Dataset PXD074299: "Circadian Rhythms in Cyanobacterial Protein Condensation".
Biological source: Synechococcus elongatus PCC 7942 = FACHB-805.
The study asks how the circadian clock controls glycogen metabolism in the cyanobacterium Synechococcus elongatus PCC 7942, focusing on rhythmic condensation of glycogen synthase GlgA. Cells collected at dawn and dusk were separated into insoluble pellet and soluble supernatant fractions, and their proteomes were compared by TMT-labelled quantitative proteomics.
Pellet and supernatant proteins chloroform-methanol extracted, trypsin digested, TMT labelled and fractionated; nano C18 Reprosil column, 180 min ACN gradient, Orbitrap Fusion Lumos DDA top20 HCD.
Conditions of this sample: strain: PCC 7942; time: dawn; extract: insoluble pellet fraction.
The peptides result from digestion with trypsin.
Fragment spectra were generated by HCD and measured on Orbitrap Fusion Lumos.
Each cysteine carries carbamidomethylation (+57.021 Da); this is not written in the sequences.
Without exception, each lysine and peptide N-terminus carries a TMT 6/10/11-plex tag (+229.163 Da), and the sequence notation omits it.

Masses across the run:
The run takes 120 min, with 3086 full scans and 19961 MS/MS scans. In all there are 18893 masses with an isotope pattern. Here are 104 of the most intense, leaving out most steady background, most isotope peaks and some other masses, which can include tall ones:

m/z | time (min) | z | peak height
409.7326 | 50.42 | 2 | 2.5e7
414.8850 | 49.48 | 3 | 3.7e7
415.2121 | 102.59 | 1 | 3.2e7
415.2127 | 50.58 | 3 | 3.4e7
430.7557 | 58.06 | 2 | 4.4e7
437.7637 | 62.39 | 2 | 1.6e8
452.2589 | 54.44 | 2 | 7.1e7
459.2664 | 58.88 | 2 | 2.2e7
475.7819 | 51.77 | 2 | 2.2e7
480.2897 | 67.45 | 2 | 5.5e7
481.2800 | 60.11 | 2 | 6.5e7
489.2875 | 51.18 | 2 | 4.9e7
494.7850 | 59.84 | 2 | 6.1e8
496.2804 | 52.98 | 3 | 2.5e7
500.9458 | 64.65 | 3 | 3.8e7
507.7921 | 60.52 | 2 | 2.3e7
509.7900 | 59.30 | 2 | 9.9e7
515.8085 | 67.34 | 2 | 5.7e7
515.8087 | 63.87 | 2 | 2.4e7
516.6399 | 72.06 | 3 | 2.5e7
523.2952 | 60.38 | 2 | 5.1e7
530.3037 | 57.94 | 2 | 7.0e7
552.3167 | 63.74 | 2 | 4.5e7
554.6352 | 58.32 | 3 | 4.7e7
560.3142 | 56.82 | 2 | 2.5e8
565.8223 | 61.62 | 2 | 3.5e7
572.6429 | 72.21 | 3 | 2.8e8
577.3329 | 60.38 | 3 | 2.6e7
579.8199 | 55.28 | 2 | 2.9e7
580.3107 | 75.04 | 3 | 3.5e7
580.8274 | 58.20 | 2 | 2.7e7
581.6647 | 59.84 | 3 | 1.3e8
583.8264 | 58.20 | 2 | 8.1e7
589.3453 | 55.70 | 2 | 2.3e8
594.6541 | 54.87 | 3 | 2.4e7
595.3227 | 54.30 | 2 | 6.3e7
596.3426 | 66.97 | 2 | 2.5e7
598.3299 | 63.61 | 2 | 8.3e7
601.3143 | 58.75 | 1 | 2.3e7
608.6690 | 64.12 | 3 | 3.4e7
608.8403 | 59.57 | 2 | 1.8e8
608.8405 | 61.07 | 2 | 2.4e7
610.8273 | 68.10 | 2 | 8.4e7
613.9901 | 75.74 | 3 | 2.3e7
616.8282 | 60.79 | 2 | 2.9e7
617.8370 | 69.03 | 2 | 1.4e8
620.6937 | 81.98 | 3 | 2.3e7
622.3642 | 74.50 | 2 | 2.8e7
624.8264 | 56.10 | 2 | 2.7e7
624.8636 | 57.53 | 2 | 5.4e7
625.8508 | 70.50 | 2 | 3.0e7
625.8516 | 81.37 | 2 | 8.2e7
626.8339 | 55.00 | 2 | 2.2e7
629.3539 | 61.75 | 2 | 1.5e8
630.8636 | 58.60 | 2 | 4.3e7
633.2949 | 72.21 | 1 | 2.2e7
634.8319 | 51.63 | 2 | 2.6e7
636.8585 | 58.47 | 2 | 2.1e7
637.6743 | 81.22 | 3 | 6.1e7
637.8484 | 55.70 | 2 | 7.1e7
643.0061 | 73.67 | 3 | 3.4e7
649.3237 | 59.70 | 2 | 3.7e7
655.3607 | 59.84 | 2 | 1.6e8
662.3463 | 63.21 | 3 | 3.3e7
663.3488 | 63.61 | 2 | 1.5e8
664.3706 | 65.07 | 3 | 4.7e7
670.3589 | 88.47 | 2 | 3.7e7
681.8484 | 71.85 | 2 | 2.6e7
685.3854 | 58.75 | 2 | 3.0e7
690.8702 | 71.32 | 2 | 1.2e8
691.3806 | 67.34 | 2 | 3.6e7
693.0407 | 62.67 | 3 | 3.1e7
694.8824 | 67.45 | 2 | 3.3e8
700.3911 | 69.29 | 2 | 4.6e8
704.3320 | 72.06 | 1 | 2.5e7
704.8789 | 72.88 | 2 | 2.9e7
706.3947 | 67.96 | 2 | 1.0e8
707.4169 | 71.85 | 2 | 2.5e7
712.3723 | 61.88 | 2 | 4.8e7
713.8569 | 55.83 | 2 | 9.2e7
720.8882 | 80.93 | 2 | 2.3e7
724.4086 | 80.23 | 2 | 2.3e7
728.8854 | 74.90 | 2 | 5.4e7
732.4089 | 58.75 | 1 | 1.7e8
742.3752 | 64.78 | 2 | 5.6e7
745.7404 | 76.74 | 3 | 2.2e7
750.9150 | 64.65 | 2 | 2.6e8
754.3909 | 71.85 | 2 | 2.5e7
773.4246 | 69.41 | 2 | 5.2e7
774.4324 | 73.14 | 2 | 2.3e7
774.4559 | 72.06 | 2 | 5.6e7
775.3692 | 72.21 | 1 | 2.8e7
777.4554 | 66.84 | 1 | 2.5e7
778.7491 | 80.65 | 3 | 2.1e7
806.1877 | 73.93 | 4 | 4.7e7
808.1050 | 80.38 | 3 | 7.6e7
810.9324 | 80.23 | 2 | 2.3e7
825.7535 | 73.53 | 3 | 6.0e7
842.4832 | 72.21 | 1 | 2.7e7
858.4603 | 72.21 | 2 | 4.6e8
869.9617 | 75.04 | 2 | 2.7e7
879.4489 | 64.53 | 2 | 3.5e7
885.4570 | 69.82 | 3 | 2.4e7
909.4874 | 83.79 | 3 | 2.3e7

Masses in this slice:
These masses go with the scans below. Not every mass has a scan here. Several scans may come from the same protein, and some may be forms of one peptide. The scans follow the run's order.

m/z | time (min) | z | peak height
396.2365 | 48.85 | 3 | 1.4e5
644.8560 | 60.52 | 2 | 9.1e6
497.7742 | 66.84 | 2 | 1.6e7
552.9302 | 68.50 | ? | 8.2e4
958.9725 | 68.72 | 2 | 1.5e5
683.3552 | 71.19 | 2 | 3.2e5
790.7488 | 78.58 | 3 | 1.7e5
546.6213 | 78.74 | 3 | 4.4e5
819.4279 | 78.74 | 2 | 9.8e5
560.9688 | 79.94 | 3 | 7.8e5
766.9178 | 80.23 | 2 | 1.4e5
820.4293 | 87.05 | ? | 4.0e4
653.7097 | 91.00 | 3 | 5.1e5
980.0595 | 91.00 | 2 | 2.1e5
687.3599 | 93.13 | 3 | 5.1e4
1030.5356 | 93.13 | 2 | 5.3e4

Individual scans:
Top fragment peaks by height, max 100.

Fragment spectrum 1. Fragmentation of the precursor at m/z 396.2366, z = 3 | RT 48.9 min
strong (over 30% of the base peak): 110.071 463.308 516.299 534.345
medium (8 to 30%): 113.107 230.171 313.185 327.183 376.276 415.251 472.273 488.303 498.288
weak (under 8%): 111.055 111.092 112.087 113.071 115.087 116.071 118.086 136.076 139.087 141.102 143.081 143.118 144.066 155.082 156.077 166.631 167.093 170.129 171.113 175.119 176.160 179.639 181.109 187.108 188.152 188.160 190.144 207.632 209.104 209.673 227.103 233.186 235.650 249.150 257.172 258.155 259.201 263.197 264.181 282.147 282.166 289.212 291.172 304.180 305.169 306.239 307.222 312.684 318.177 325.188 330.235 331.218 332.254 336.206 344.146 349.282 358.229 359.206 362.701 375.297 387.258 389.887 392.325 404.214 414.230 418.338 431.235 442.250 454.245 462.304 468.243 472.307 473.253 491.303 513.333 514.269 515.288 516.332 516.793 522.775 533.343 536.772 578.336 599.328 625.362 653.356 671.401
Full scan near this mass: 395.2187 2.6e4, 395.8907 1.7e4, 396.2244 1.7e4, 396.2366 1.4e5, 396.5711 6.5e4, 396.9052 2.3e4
Leading candidate: QGTHASK
Estimated confidence: secure
From: Large ribosomal subunit protein uL4 (rplD, Q31L08)
Explained peaks: imm(H) (110.071); int. HA-CO (181.109); int. HA (209.104); tag ion (230.171); y5³⁺ (258.155); b4-H2O²⁺ (318.177); b4²⁺ (327.183); a1 (330.235); y4²⁺ (336.206); b1 (358.229); b5²⁺ (362.701); y1 (376.276); a2 (387.258); b2 (415.251); y2 (463.308); a3 (488.303); b3-H2O (498.288); b3 (516.299); y3-H2O (516.332); y3 (534.345); a4 (625.362); b4 (653.356); y4 (671.401)

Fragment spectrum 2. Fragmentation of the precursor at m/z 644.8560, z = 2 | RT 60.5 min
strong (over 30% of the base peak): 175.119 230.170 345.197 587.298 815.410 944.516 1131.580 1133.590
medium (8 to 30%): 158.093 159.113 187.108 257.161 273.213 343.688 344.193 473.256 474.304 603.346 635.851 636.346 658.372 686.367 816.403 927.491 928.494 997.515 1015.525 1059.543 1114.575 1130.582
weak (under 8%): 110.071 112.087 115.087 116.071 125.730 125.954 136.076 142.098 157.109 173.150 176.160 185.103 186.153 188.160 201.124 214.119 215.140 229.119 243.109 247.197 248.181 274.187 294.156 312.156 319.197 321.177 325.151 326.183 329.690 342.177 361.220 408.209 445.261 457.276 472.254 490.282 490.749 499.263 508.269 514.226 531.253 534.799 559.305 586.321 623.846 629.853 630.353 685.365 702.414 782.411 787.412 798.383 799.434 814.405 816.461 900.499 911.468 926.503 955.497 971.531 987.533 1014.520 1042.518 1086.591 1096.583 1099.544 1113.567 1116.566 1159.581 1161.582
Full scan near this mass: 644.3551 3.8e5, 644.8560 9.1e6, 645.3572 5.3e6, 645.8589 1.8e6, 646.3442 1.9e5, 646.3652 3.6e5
Leading candidate: DQNVELSVR
Estimated confidence: secure
From: Large ribosomal subunit protein uL4 (rplD, Q31L08)
Explained peaks: imm(R-NH3) (112.087); y1-H2O (157.109); y1-NH3 (158.093); int. SV-CO (159.113); y1 (175.119); int. SV (187.108); int. LS (201.124); int. NV (214.119); int. VE (229.119); tag ion (230.170); int. QN (243.109); y2-NH3 (257.161); y2 (274.187); int. QNV (342.177); y3-NH3 (344.193); b1 (345.197); y3 (361.220); a2 (445.261); y4-NH3 (457.276); b2 (473.256); y4 (474.304); a3 (559.305); y5-NH3 (586.321); b3 (587.298); y5 (603.346); p-H2O²⁺ (635.851); p-NH3²⁺ (636.346); a4 (658.372); b4 (686.367); y6 (702.414); a5 (787.412); b5-NH3 (798.383); y7-NH3 (799.434); b5 (815.410); b5 M+1 (816.403); y7 (816.461); a6 (900.499); b6-NH3 (911.468); y8-H2O (926.503); y8-NH3 (927.491); b6 (928.494); y8 (944.516); a7 (987.533); b7-H2O (997.515); b7 (1015.525); b8-H2O (1096.583)

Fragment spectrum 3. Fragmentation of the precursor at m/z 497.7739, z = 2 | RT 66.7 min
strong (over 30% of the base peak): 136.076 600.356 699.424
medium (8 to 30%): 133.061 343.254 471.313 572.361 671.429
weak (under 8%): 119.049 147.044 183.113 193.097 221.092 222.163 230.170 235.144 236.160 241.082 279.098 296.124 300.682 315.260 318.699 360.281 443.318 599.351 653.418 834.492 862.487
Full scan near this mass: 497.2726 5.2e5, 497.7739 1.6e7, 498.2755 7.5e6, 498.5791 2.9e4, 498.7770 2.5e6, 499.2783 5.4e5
Leading candidate: IQEVYGG
Estimated confidence: secure
From: Large ribosomal subunit protein uL4 (rplD, Q31L08)
Explained peaks: y2 (133.061); imm(Y) (136.076); int. YG-CO (193.097); int. YG (221.092); tag ion (230.170); y3 (296.124); a1 (315.260); b1 (343.254); a2 (443.318); b2 (471.313); a3 (572.361); b3 (600.356); a4 (671.429); b4 (699.424); a5 (834.492); b5 (862.487)

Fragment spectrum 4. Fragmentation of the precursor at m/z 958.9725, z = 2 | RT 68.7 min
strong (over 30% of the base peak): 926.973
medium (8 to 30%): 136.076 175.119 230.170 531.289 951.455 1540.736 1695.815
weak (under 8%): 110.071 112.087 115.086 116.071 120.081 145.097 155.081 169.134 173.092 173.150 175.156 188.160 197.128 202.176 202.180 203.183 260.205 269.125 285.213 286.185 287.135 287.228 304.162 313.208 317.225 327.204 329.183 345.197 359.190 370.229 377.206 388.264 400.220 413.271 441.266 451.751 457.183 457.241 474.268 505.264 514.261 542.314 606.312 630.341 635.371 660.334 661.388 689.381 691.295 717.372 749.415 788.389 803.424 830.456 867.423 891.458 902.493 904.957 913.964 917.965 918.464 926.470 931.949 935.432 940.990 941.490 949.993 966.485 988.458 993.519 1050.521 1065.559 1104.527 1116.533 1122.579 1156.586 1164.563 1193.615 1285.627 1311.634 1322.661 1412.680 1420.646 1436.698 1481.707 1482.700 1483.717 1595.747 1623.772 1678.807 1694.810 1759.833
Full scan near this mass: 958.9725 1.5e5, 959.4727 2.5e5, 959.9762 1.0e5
Leading candidate: M[+15.9949]GATFNVYGAEGGIER
Estimated confidence: secure
From: Circularly permuted ATP-grasp type 2 domain-containing protein (Synpcc7942_1032, Q31PF7)
Explained peaks: imm(R-NH3) (112.087); imm(F) (120.081); imm(Y) (136.076); y1 (175.119); tag ion (230.170); y2-NH3 (287.135); y2 (304.162); b2-CH4SO (370.229); b1 (377.206); y3-NH3 (400.220); b3-CH4SO (441.266); y4-NH3 (457.241); y4 (474.268); b3 (505.264); y5-NH3 (514.261); y5 (531.289); b4-CH4SO (542.314); b4 (606.312); y6 (660.334); b5-CH4SO (689.381); y8 (788.389); b6-CH4SO (803.424); b6 (867.423); b7-CH4SO (902.493); p-CH4SO²⁺ (926.973); y9 (951.455); b7 (966.485); y10 (1050.521); b8-CH4SO (1065.559); b9-CH4SO (1122.579); y11 (1164.563); b10-CH4SO (1193.615); y12 (1311.634); b11-CH4SO (1322.661); y13 (1412.680); b13-CH4SO (1436.698); b13-H2O (1482.700); y14 (1483.717); y15 (1540.736); b15-CH4SO (1678.807)

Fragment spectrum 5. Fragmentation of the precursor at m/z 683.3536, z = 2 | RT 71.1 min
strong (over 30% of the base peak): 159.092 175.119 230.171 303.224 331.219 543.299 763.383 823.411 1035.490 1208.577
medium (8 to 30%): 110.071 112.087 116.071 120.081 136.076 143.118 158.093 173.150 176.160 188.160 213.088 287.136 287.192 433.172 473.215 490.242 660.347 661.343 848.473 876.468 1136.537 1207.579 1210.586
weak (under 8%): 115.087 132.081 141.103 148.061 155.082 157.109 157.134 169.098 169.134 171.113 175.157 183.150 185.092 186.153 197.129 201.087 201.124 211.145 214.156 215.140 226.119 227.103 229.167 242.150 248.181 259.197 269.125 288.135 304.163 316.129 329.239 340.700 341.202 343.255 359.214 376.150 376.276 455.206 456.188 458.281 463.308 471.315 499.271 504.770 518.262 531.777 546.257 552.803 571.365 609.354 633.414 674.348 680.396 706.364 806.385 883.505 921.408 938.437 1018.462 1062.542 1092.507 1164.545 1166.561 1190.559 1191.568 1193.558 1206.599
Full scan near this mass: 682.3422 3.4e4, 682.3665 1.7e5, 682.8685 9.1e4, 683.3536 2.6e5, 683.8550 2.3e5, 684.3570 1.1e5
Leading candidate: TPDYGIWER
Estimated confidence: secure
From: Phosphorylase kinase alpha subunit (Synpcc7942_1650, Q31MN9)
Explained peaks: imm(R-NH3) (112.087); imm(Y) (136.076); int. GI-CO (143.118); y1-H2O (157.109); y1-NH3 (158.093); imm(W) (159.092); int. GI (171.113); y1 (175.119); int. PD-CO (185.092); int. PD (213.088); tag ion (230.171); y2-NH3 (287.136); int. WE-CO (288.135); a1 (303.224); y2 (304.163); int. WE (316.129); b1 (331.219); int. PDY (376.150); int. PDYG (433.172); y3-NH3 (473.215); y3 (490.242); b3 (543.299); int. PDYGI (546.257); y5 (660.347); p-H2O²⁺ (674.348); b4 (706.364); b5 (763.383); y6-NH3 (806.385); y6 (823.411); a6 (848.473); b6 (876.468); y7-NH3 (921.408); y7 (938.437); y8-NH3 (1018.462); y8 (1035.490); b7 (1062.542)

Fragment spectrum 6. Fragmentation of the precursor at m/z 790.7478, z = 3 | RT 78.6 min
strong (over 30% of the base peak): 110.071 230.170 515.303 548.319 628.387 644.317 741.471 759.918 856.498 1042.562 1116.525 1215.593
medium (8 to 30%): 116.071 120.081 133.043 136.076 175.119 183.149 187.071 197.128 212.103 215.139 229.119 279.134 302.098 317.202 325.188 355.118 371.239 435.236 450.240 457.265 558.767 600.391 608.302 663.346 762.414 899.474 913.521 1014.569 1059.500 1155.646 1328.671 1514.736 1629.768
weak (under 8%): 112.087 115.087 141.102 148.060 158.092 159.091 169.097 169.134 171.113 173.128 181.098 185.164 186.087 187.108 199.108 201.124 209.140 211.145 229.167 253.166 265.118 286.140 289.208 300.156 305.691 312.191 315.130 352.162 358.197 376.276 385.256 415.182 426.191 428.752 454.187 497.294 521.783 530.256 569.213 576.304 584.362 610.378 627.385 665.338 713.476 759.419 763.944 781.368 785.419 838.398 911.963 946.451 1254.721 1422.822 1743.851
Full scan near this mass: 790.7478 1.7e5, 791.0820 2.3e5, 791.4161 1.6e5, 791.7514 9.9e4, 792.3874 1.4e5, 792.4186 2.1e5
Leading candidate: SPTLIDGELVGCHVDLRPY
Estimated confidence: secure
From: Circularly permuted ATP-grasp type 2 domain-containing protein (Synpcc7942_1032, Q31PF7)
Explained peaks: imm(H) (110.071); imm(R-NH3) (112.087); imm(C(cam)) (133.043); imm(Y) (136.076); int. PT-CO (171.113); int. PT-H2O (181.098); int. GE (187.071); int. TL-H2O (197.128); int. PT (199.108); int. ID-CO (201.124); int. TL (215.139); int. ID (229.119); tag ion (230.170); y2 (279.134); int. IDG (286.140); a1 (289.208); int. GEL (300.156); int. DGE (302.098); int. PTL (312.191); b1 (317.202); int. HVD (352.162); int. GCH (355.118); int. IDGE (415.182); y3 (435.236); y7²⁺ (450.240); int. VGCH (454.187); b3-H2O (497.294); b3 (515.303); y8²⁺ (530.256); y4 (548.319); y9²⁺ (558.767); a4 (600.391); y10²⁺ (608.302); b4-H2O (610.378); b4 (628.387); y5 (663.346); a5 (713.476); b5 (741.471); y6 (762.414); b6 (856.498); y7 (899.474); b15²⁺ (911.963); b7 (913.521); a8 (1014.569); b8 (1042.562); y8 (1059.500); y9 (1116.525); b9 (1155.646); y10 (1215.593); b10 (1254.721); y11 (1328.671); y13 (1514.736); y14 (1629.768)

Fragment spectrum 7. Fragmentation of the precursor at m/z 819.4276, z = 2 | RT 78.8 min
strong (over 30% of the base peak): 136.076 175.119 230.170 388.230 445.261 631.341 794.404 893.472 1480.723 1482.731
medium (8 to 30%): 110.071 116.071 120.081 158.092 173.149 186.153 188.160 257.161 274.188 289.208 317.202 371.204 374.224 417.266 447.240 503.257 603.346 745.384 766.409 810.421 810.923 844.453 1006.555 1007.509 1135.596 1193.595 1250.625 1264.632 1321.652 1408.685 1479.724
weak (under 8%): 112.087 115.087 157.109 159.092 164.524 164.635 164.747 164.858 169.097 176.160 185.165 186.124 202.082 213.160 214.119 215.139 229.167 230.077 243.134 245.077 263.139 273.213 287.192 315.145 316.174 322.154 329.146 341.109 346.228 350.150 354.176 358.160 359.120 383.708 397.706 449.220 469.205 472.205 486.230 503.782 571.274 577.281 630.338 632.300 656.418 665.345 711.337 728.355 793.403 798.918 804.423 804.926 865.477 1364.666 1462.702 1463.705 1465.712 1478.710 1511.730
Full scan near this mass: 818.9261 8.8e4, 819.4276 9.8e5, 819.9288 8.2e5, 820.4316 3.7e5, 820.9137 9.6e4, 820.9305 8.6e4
Leading candidate: SGAWYVLEDNVR
Estimated confidence: secure
From: Circularly permuted ATP-grasp type 2 domain-containing protein (Synpcc7942_1032, Q31PF7)
Explained peaks: imm(R-NH3) (112.087); imm(Y) (136.076); y1-H2O (157.109); y1-NH3 (158.092); imm(W) (159.092); y1 (175.119); int. VL-CO (185.165); int. NV-CO (186.124); int. DN-CO (202.082); int. VL (213.160); int. NV (214.119); int. LE-CO (215.139); int. DN (230.077); tag ion (230.170); int. LE (243.134); int. ED (245.077); y2-NH3 (257.161); int. YV (263.139); y2 (274.188); a1 (289.208); int. GAW (315.145); b1 (317.202); int. WY-CO (322.154); int. DNV (329.146); int. EDN-H2O (341.109); a2 (346.228); int. WY (350.150); int. LED (358.160); int. EDN (359.120); y3-NH3 (371.204); b2 (374.224); y3 (388.230); a3 (417.266); b3 (445.261); int. WYV (449.220); int. LEDN (472.205); y4-NH3 (486.230); y4 (503.257); a4 (603.346); b4 (631.341); y5 (632.300); y6-NH3 (728.355); y6 (745.384); a5 (766.409); b5 (794.404); p-H2O²⁺ (810.421); p-NH3²⁺ (810.923); y7 (844.453); a6 (865.477); b6 (893.472); b7 (1006.555); y8 (1007.509); b8 (1135.596); y9 (1193.595); b9 (1250.625); y10 (1264.632); y11 (1321.652); b10 (1364.666)

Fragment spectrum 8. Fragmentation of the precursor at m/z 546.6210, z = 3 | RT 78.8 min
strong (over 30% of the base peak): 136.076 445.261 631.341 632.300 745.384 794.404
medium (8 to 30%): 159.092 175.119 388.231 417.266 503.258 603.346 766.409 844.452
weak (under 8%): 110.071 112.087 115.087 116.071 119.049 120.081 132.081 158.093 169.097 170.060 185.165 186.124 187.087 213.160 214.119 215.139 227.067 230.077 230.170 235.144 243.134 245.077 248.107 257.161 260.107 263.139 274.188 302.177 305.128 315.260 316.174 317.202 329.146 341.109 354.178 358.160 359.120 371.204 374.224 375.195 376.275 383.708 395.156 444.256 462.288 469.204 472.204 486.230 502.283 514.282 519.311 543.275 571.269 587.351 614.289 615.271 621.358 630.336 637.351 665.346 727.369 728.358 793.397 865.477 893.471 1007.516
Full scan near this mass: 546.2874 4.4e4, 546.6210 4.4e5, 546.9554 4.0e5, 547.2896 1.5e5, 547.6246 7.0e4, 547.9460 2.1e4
Same neutral mass as scan 7, at another charge and at about the same time. Recurring here: scan 7's y1, y2, y3, y4, y5, y6, y7 and y8.
Leading candidate: SGAWYVLEDNVR
Estimated confidence: secure
From: Circularly permuted ATP-grasp type 2 domain-containing protein (Synpcc7942_1032, Q31PF7)
Explained peaks: imm(R-NH3) (112.087); imm(Y) (136.076); y1-NH3 (158.093); imm(W) (159.092); y1 (175.119); int. VL-CO (185.165); int. NV-CO (186.124); int. VL (213.160); int. NV (214.119); int. LE-CO (215.139); int. ED-H2O (227.067); int. DN (230.077); tag ion (230.170); int. YV-CO (235.144); int. LE (243.134); int. ED (245.077); y2-NH3 (257.161); int. YV (263.139); y2 (274.188); b1 (317.202); int. DNV (329.146); int. EDN-H2O (341.109); int. LED (358.160); int. EDN (359.120); y3-NH3 (371.204); b2 (374.224); y3 (388.231); a3 (417.266); b3 (445.261); int. LEDN (472.204); y4-NH3 (486.230); y4 (503.258); a4 (603.346); y5-H2O (614.289); y5-NH3 (615.271); b4 (631.341); y5 (632.300); y6-H2O (727.369); y6-NH3 (728.358); y6 (745.384); a5 (766.409); b5 (794.404); y7 (844.452); a6 (865.477); b6 (893.471); y8 (1007.516)

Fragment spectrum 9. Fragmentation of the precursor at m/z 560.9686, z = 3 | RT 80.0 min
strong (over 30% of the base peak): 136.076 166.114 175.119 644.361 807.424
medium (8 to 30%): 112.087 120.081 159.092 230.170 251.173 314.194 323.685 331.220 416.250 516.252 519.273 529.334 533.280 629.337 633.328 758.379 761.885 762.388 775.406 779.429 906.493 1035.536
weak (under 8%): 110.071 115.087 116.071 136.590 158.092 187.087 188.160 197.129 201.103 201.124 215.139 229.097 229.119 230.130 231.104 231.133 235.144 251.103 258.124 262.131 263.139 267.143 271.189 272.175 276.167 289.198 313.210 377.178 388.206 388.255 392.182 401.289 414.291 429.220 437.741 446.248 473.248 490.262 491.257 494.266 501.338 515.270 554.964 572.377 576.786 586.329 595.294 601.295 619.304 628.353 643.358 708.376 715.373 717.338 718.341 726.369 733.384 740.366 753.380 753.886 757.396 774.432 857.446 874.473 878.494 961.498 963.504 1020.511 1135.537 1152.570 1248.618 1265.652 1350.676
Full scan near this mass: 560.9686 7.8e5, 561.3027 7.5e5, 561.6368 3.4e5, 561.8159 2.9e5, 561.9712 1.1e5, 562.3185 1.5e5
Leading candidate: WLDYVELSDRR
Estimated confidence: secure
From: ATPase (sek0043, Q8GMQ4)
Explained peaks: imm(R-NH3) (112.087); imm(Y) (136.076); y1-NH3 (158.092); imm(W) (159.092); y2²⁺ (166.114); y1 (175.119); int. LS (201.124); int. LD (229.119); tag ion (230.170); int. YV-CO (235.144); int. YV (263.139); y4²⁺ (267.143); y2-H2O (313.210); y2-NH3 (314.194); y5²⁺ (323.685); y2 (331.220); y6²⁺ (388.206); a1 (388.255); int. LDY (392.182); b1 (416.250); y3-NH3 (429.220); y7²⁺ (437.741); y3 (446.248); int. LDYV (491.257); a2 (501.338); y4-H2O (515.270); y4-NH3 (516.252); y8²⁺ (519.273); b2 (529.334); y4 (533.280); p-H2O³⁺ (554.964); y9²⁺ (576.786); y5-H2O (628.353); y5-NH3 (629.337); y10²⁺ (633.328); b3 (644.361); b10²⁺ (753.886); y6-H2O (757.396); y6-NH3 (758.379); y6 (775.406); a4 (779.429); b4 (807.424); y7-NH3 (857.446); y7 (874.473); a5 (878.494); b5 (906.493); y8-NH3 (1020.511); b6 (1035.536); y9-NH3 (1135.537); y9 (1152.570); y10-NH3 (1248.618); y10 (1265.652); b9 (1350.676)

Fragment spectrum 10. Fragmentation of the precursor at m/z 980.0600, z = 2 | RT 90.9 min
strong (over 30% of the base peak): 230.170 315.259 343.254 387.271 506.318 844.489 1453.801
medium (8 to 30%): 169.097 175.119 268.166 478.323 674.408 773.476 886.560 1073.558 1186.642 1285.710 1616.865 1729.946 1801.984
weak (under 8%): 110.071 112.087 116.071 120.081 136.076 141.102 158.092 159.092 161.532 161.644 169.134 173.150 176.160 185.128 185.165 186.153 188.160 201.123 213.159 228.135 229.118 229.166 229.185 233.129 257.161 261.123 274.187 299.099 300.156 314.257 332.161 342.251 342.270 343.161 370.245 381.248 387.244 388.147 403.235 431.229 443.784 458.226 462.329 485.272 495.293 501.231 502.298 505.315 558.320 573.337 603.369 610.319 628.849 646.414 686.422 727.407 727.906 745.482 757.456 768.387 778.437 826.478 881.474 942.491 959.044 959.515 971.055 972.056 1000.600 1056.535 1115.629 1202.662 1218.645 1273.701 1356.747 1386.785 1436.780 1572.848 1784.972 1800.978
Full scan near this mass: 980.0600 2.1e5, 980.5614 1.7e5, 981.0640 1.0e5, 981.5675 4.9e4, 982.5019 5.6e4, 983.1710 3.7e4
Leading candidate: LYPAVINDSAIADLVR
Estimated confidence: secure
From: Peptidase M20D, amidohydrolase (Synpcc7942_0256, Q31RN1)
Explained peaks: imm(R-NH3) (112.087); imm(Y) (136.076); int. PA-CO (141.102); y1-NH3 (158.092); int. PA (169.097); y1 (175.119); int. AI (185.128); int. VI-CO (185.165); int. DL-CO (201.123); int. VI (213.159); int. IN (228.135); int. DL (229.118); tag ion (230.170); int. YP-CO (233.129); y2-NH3 (257.161); int. YP (261.123); int. PAV (268.166); y2 (274.187); int. IAD (300.156); a1 (315.259); int. YPA (332.161); int. IND (343.161); b1 (343.254); y3-NH3 (370.245); int. PAVI (381.248); y3 (387.271); int. NDSA (388.147); int. YPAV (431.229); a2 (478.323); y4-NH3 (485.272); int. PAVIN (495.293); y4 (502.298); b2 (506.318); y5 (573.337); b3 (603.369); int. PAVIND (610.319); a4 (646.414); b4 (674.408); y6 (686.422); y14²⁺ (727.407); y14²⁺ M+1 (727.906); a5 (745.482); y7 (757.456); b5 (773.476); y8-H2O (826.478); y8 (844.489); b6 (886.560); y9-NH3 (942.491); y9 (959.515); p-H2O²⁺ (971.055); b7 (1000.600); y10-NH3 (1056.535); y10 (1073.558); b8 (1115.629); y11 (1186.642); b9 (1202.662); b10 (1273.701); y12 (1285.710); y13 (1356.747); b11 (1386.785); y14-NH3 (1436.780); y14 (1453.801); b13 (1572.848); y15 (1616.865)

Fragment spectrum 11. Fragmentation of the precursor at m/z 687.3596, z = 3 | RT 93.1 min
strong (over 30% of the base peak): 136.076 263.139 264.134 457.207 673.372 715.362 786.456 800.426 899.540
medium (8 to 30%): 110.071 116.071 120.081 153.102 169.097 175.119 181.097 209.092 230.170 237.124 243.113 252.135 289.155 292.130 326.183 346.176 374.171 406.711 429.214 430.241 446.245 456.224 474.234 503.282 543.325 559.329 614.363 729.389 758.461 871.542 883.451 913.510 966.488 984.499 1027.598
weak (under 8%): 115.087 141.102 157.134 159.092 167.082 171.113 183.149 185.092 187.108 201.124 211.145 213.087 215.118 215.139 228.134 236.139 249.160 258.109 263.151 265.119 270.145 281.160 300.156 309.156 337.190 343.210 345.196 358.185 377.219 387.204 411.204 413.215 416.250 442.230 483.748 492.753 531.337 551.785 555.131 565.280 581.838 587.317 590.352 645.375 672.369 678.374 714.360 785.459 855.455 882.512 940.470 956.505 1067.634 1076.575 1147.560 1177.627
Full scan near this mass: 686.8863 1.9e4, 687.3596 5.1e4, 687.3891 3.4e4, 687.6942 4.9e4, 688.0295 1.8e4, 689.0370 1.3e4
Leading candidate: WSPDPATYIAN[+0.9840]ALSPAR
Estimated confidence: secure
From: Transcription termination/antitermination protein NusA (nusA, Q31LL7)
Explained peaks: imm(Y) (136.076); imm(W) (159.092); y1 (175.119); tag ion (230.170); int. PAT-H2O (252.135); int. AN[+0.9840]A (258.109); int. PAT (270.145); int. IAN[+0.9840] (300.156); y3-NH3 (326.183); y3 (343.210); y4-NH3 (413.215); b1 (416.250); y4 (430.241); b2 (503.282); y5 (543.325); y6 (614.363); b4 (715.362); y7 (729.389); y8 (800.426); a6 (855.455); b6 (883.451); y9 (913.510); a7 (956.505); b7-H2O (966.488); b7 (984.499); y10 (1076.575); b8 (1147.560); y11 (1177.627)

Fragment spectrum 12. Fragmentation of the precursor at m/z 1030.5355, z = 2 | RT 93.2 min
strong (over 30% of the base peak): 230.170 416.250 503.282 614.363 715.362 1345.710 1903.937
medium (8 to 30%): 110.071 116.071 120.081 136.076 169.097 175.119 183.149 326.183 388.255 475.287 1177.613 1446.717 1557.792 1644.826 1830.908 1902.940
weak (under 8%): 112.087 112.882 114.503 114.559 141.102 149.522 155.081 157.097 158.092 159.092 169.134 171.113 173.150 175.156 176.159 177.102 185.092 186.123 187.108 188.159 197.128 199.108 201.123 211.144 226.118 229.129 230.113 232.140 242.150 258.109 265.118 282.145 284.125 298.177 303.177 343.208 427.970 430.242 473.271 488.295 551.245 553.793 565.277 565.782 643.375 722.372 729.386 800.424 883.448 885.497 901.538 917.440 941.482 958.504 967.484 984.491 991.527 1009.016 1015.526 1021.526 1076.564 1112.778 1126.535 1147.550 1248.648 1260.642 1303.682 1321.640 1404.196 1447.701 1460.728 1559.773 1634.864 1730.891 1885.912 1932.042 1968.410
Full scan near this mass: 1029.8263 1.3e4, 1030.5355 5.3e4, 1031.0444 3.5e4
Same neutral mass as scan 11, at another charge and at about the same time. Recurring here: that scan's y1, y3, y4, y6, y7, y8, y10 and y11.
Leading candidate: WSPDPATYIAN[+0.9840]ALSPAR
Estimated confidence: secure
From: Transcription termination/antitermination protein NusA (nusA, Q31LL7)
Explained peaks: imm(R-NH3) (112.087); imm(Y) (136.076); int. PA-CO (141.102); int. SP-CO (157.097); y1-NH3 (158.092); imm(W) (159.092); int. PA (169.097); y1 (175.119); int. SP (185.092); int. LS (201.123); y2-NH3 (229.129); tag ion (230.170); int. AN[+0.9840]A (258.109); int. TY (265.118); int. DPA (284.125); int. LSP (298.177); y3-NH3 (326.183); y3 (343.208); a1 (388.255); b1 (416.250); y4 (430.242); a2 (475.287); b2 (503.282); y6 (614.363); b4 (715.362); y14-NH3²⁺ (722.372); y7 (729.386); y8 (800.424); b6 (883.448); b7 (984.491); p-H2O²⁺ (1021.526); y10 (1076.564); b8 (1147.550); y11 (1177.613); y12 (1248.648); b9 (1260.642); y13 (1345.710); b11 (1446.717); b11 M+1 (1447.701); y14 (1460.728); y15 (1557.792); y16 (1644.826); b16 (1885.912)

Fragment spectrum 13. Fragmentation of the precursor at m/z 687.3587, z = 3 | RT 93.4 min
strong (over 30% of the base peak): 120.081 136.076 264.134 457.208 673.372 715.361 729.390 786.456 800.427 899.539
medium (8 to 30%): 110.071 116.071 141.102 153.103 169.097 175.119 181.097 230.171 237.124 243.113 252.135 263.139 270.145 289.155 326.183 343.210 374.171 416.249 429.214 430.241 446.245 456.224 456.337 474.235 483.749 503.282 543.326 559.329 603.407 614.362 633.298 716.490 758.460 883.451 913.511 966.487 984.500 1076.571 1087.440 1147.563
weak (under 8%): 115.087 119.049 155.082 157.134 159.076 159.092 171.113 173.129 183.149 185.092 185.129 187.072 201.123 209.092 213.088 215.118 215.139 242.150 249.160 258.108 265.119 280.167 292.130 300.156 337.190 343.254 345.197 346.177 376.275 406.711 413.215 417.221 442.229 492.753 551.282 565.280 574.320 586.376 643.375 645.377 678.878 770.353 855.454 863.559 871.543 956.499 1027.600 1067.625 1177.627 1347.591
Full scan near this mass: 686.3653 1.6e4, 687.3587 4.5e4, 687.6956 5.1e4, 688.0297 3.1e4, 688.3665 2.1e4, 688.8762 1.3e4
The same neutral mass as scan 12, at another charge and at about the same time. Shared peaks include that scan's y1, y3, y4, y6, y7, y8, y10 and y11.
Leading candidate: WSPDPATYIAN[+0.9840]ALSPAR
Estimated confidence: secure
From: Transcription termination/antitermination protein NusA (nusA, Q31LL7)
Explained peaks: imm(Y) (136.076); int. PA-CO (141.102); int. IA-CO (157.134); int. AN[+0.9840]-CO (159.076); imm(W) (159.092); int. PA (169.097); int. LS-CO (173.129); y1 (175.119); int. SP (185.092); int. IA (185.129); int. AN[+0.9840] (187.072); int. LS (201.123); int. PD (213.088); tag ion (230.171); int. TY-CO (237.124); int. PAT-H2O (252.135); int. AN[+0.9840]A (258.108); int. TY (265.119); int. PAT (270.145); int. IAN[+0.9840] (300.156); y3-NH3 (326.183); y3 (343.210); y4-NH3 (413.215); b1 (416.249); y4 (430.241); b2 (503.282); y5 (543.326); y6 (614.362); b4 (715.361); y7 (729.390); y8 (800.427); a6 (855.454); b6 (883.451); y9 (913.511); a7 (956.499); b7-H2O (966.487); b7 (984.500); y10 (1076.571); b8 (1147.563); y11 (1177.627)

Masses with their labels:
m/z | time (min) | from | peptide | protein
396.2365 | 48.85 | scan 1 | QGTHASK | rplD
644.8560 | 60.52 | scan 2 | DQNVELSVR | rplD
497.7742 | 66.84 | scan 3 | IQEVYGG | rplD
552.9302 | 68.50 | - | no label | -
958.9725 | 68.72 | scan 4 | M[+15.9949]GATFNVYGAEGGIER | Circularly permuted ATP-grasp type 2 domain-containing protein (Q31PF7)
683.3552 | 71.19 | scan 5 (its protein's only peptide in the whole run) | TPDYGIWER | Phosphorylase kinase alpha subunit (Q31MN9) (rests on one peptide)
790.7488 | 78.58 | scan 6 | SPTLIDGELVGCHVDLRPY | Circularly permuted ATP-grasp type 2 domain-containing protein (Q31PF7)
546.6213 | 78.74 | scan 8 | SGAWYVLEDNVR | Circularly permuted ATP-grasp type 2 domain-containing protein (Q31PF7)
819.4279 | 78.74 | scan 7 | SGAWYVLEDNVR | Circularly permuted ATP-grasp type 2 domain-containing protein (Q31PF7)
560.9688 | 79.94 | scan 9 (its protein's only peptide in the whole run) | WLDYVELSDRR | ATPase (Q8GMQ4) (rests on one peptide)
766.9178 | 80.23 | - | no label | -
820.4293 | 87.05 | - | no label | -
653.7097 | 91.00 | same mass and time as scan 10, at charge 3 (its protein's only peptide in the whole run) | LYPAVINDSAIADLVR | Peptidase M20D, amidohydrolase (Q31RN1) (rests on one peptide)
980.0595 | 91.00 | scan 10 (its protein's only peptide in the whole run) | LYPAVINDSAIADLVR | Peptidase M20D, amidohydrolase (Q31RN1) (rests on one peptide)
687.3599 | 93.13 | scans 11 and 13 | WSPDPATYIAN[+0.9840]ALSPAR | nusA
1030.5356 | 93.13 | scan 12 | WSPDPATYIAN[+0.9840]ALSPAR | nusA

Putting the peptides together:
- Scans 1, 2 and 3: 3 peptides of Large ribosomal subunit protein uL4 (rplD, Q31L08). These scans cover residues 46-52, 162-170 and 204-210 of its 210 residues.
- Scans 4, 6, 7 and 8: 3 peptides of Circularly permuted ATP-grasp type 2 domain-containing protein (Synpcc7942_1032, Q31PF7). These scans cover residues 55-70, 157-168 and 417-435 of its 488 residues.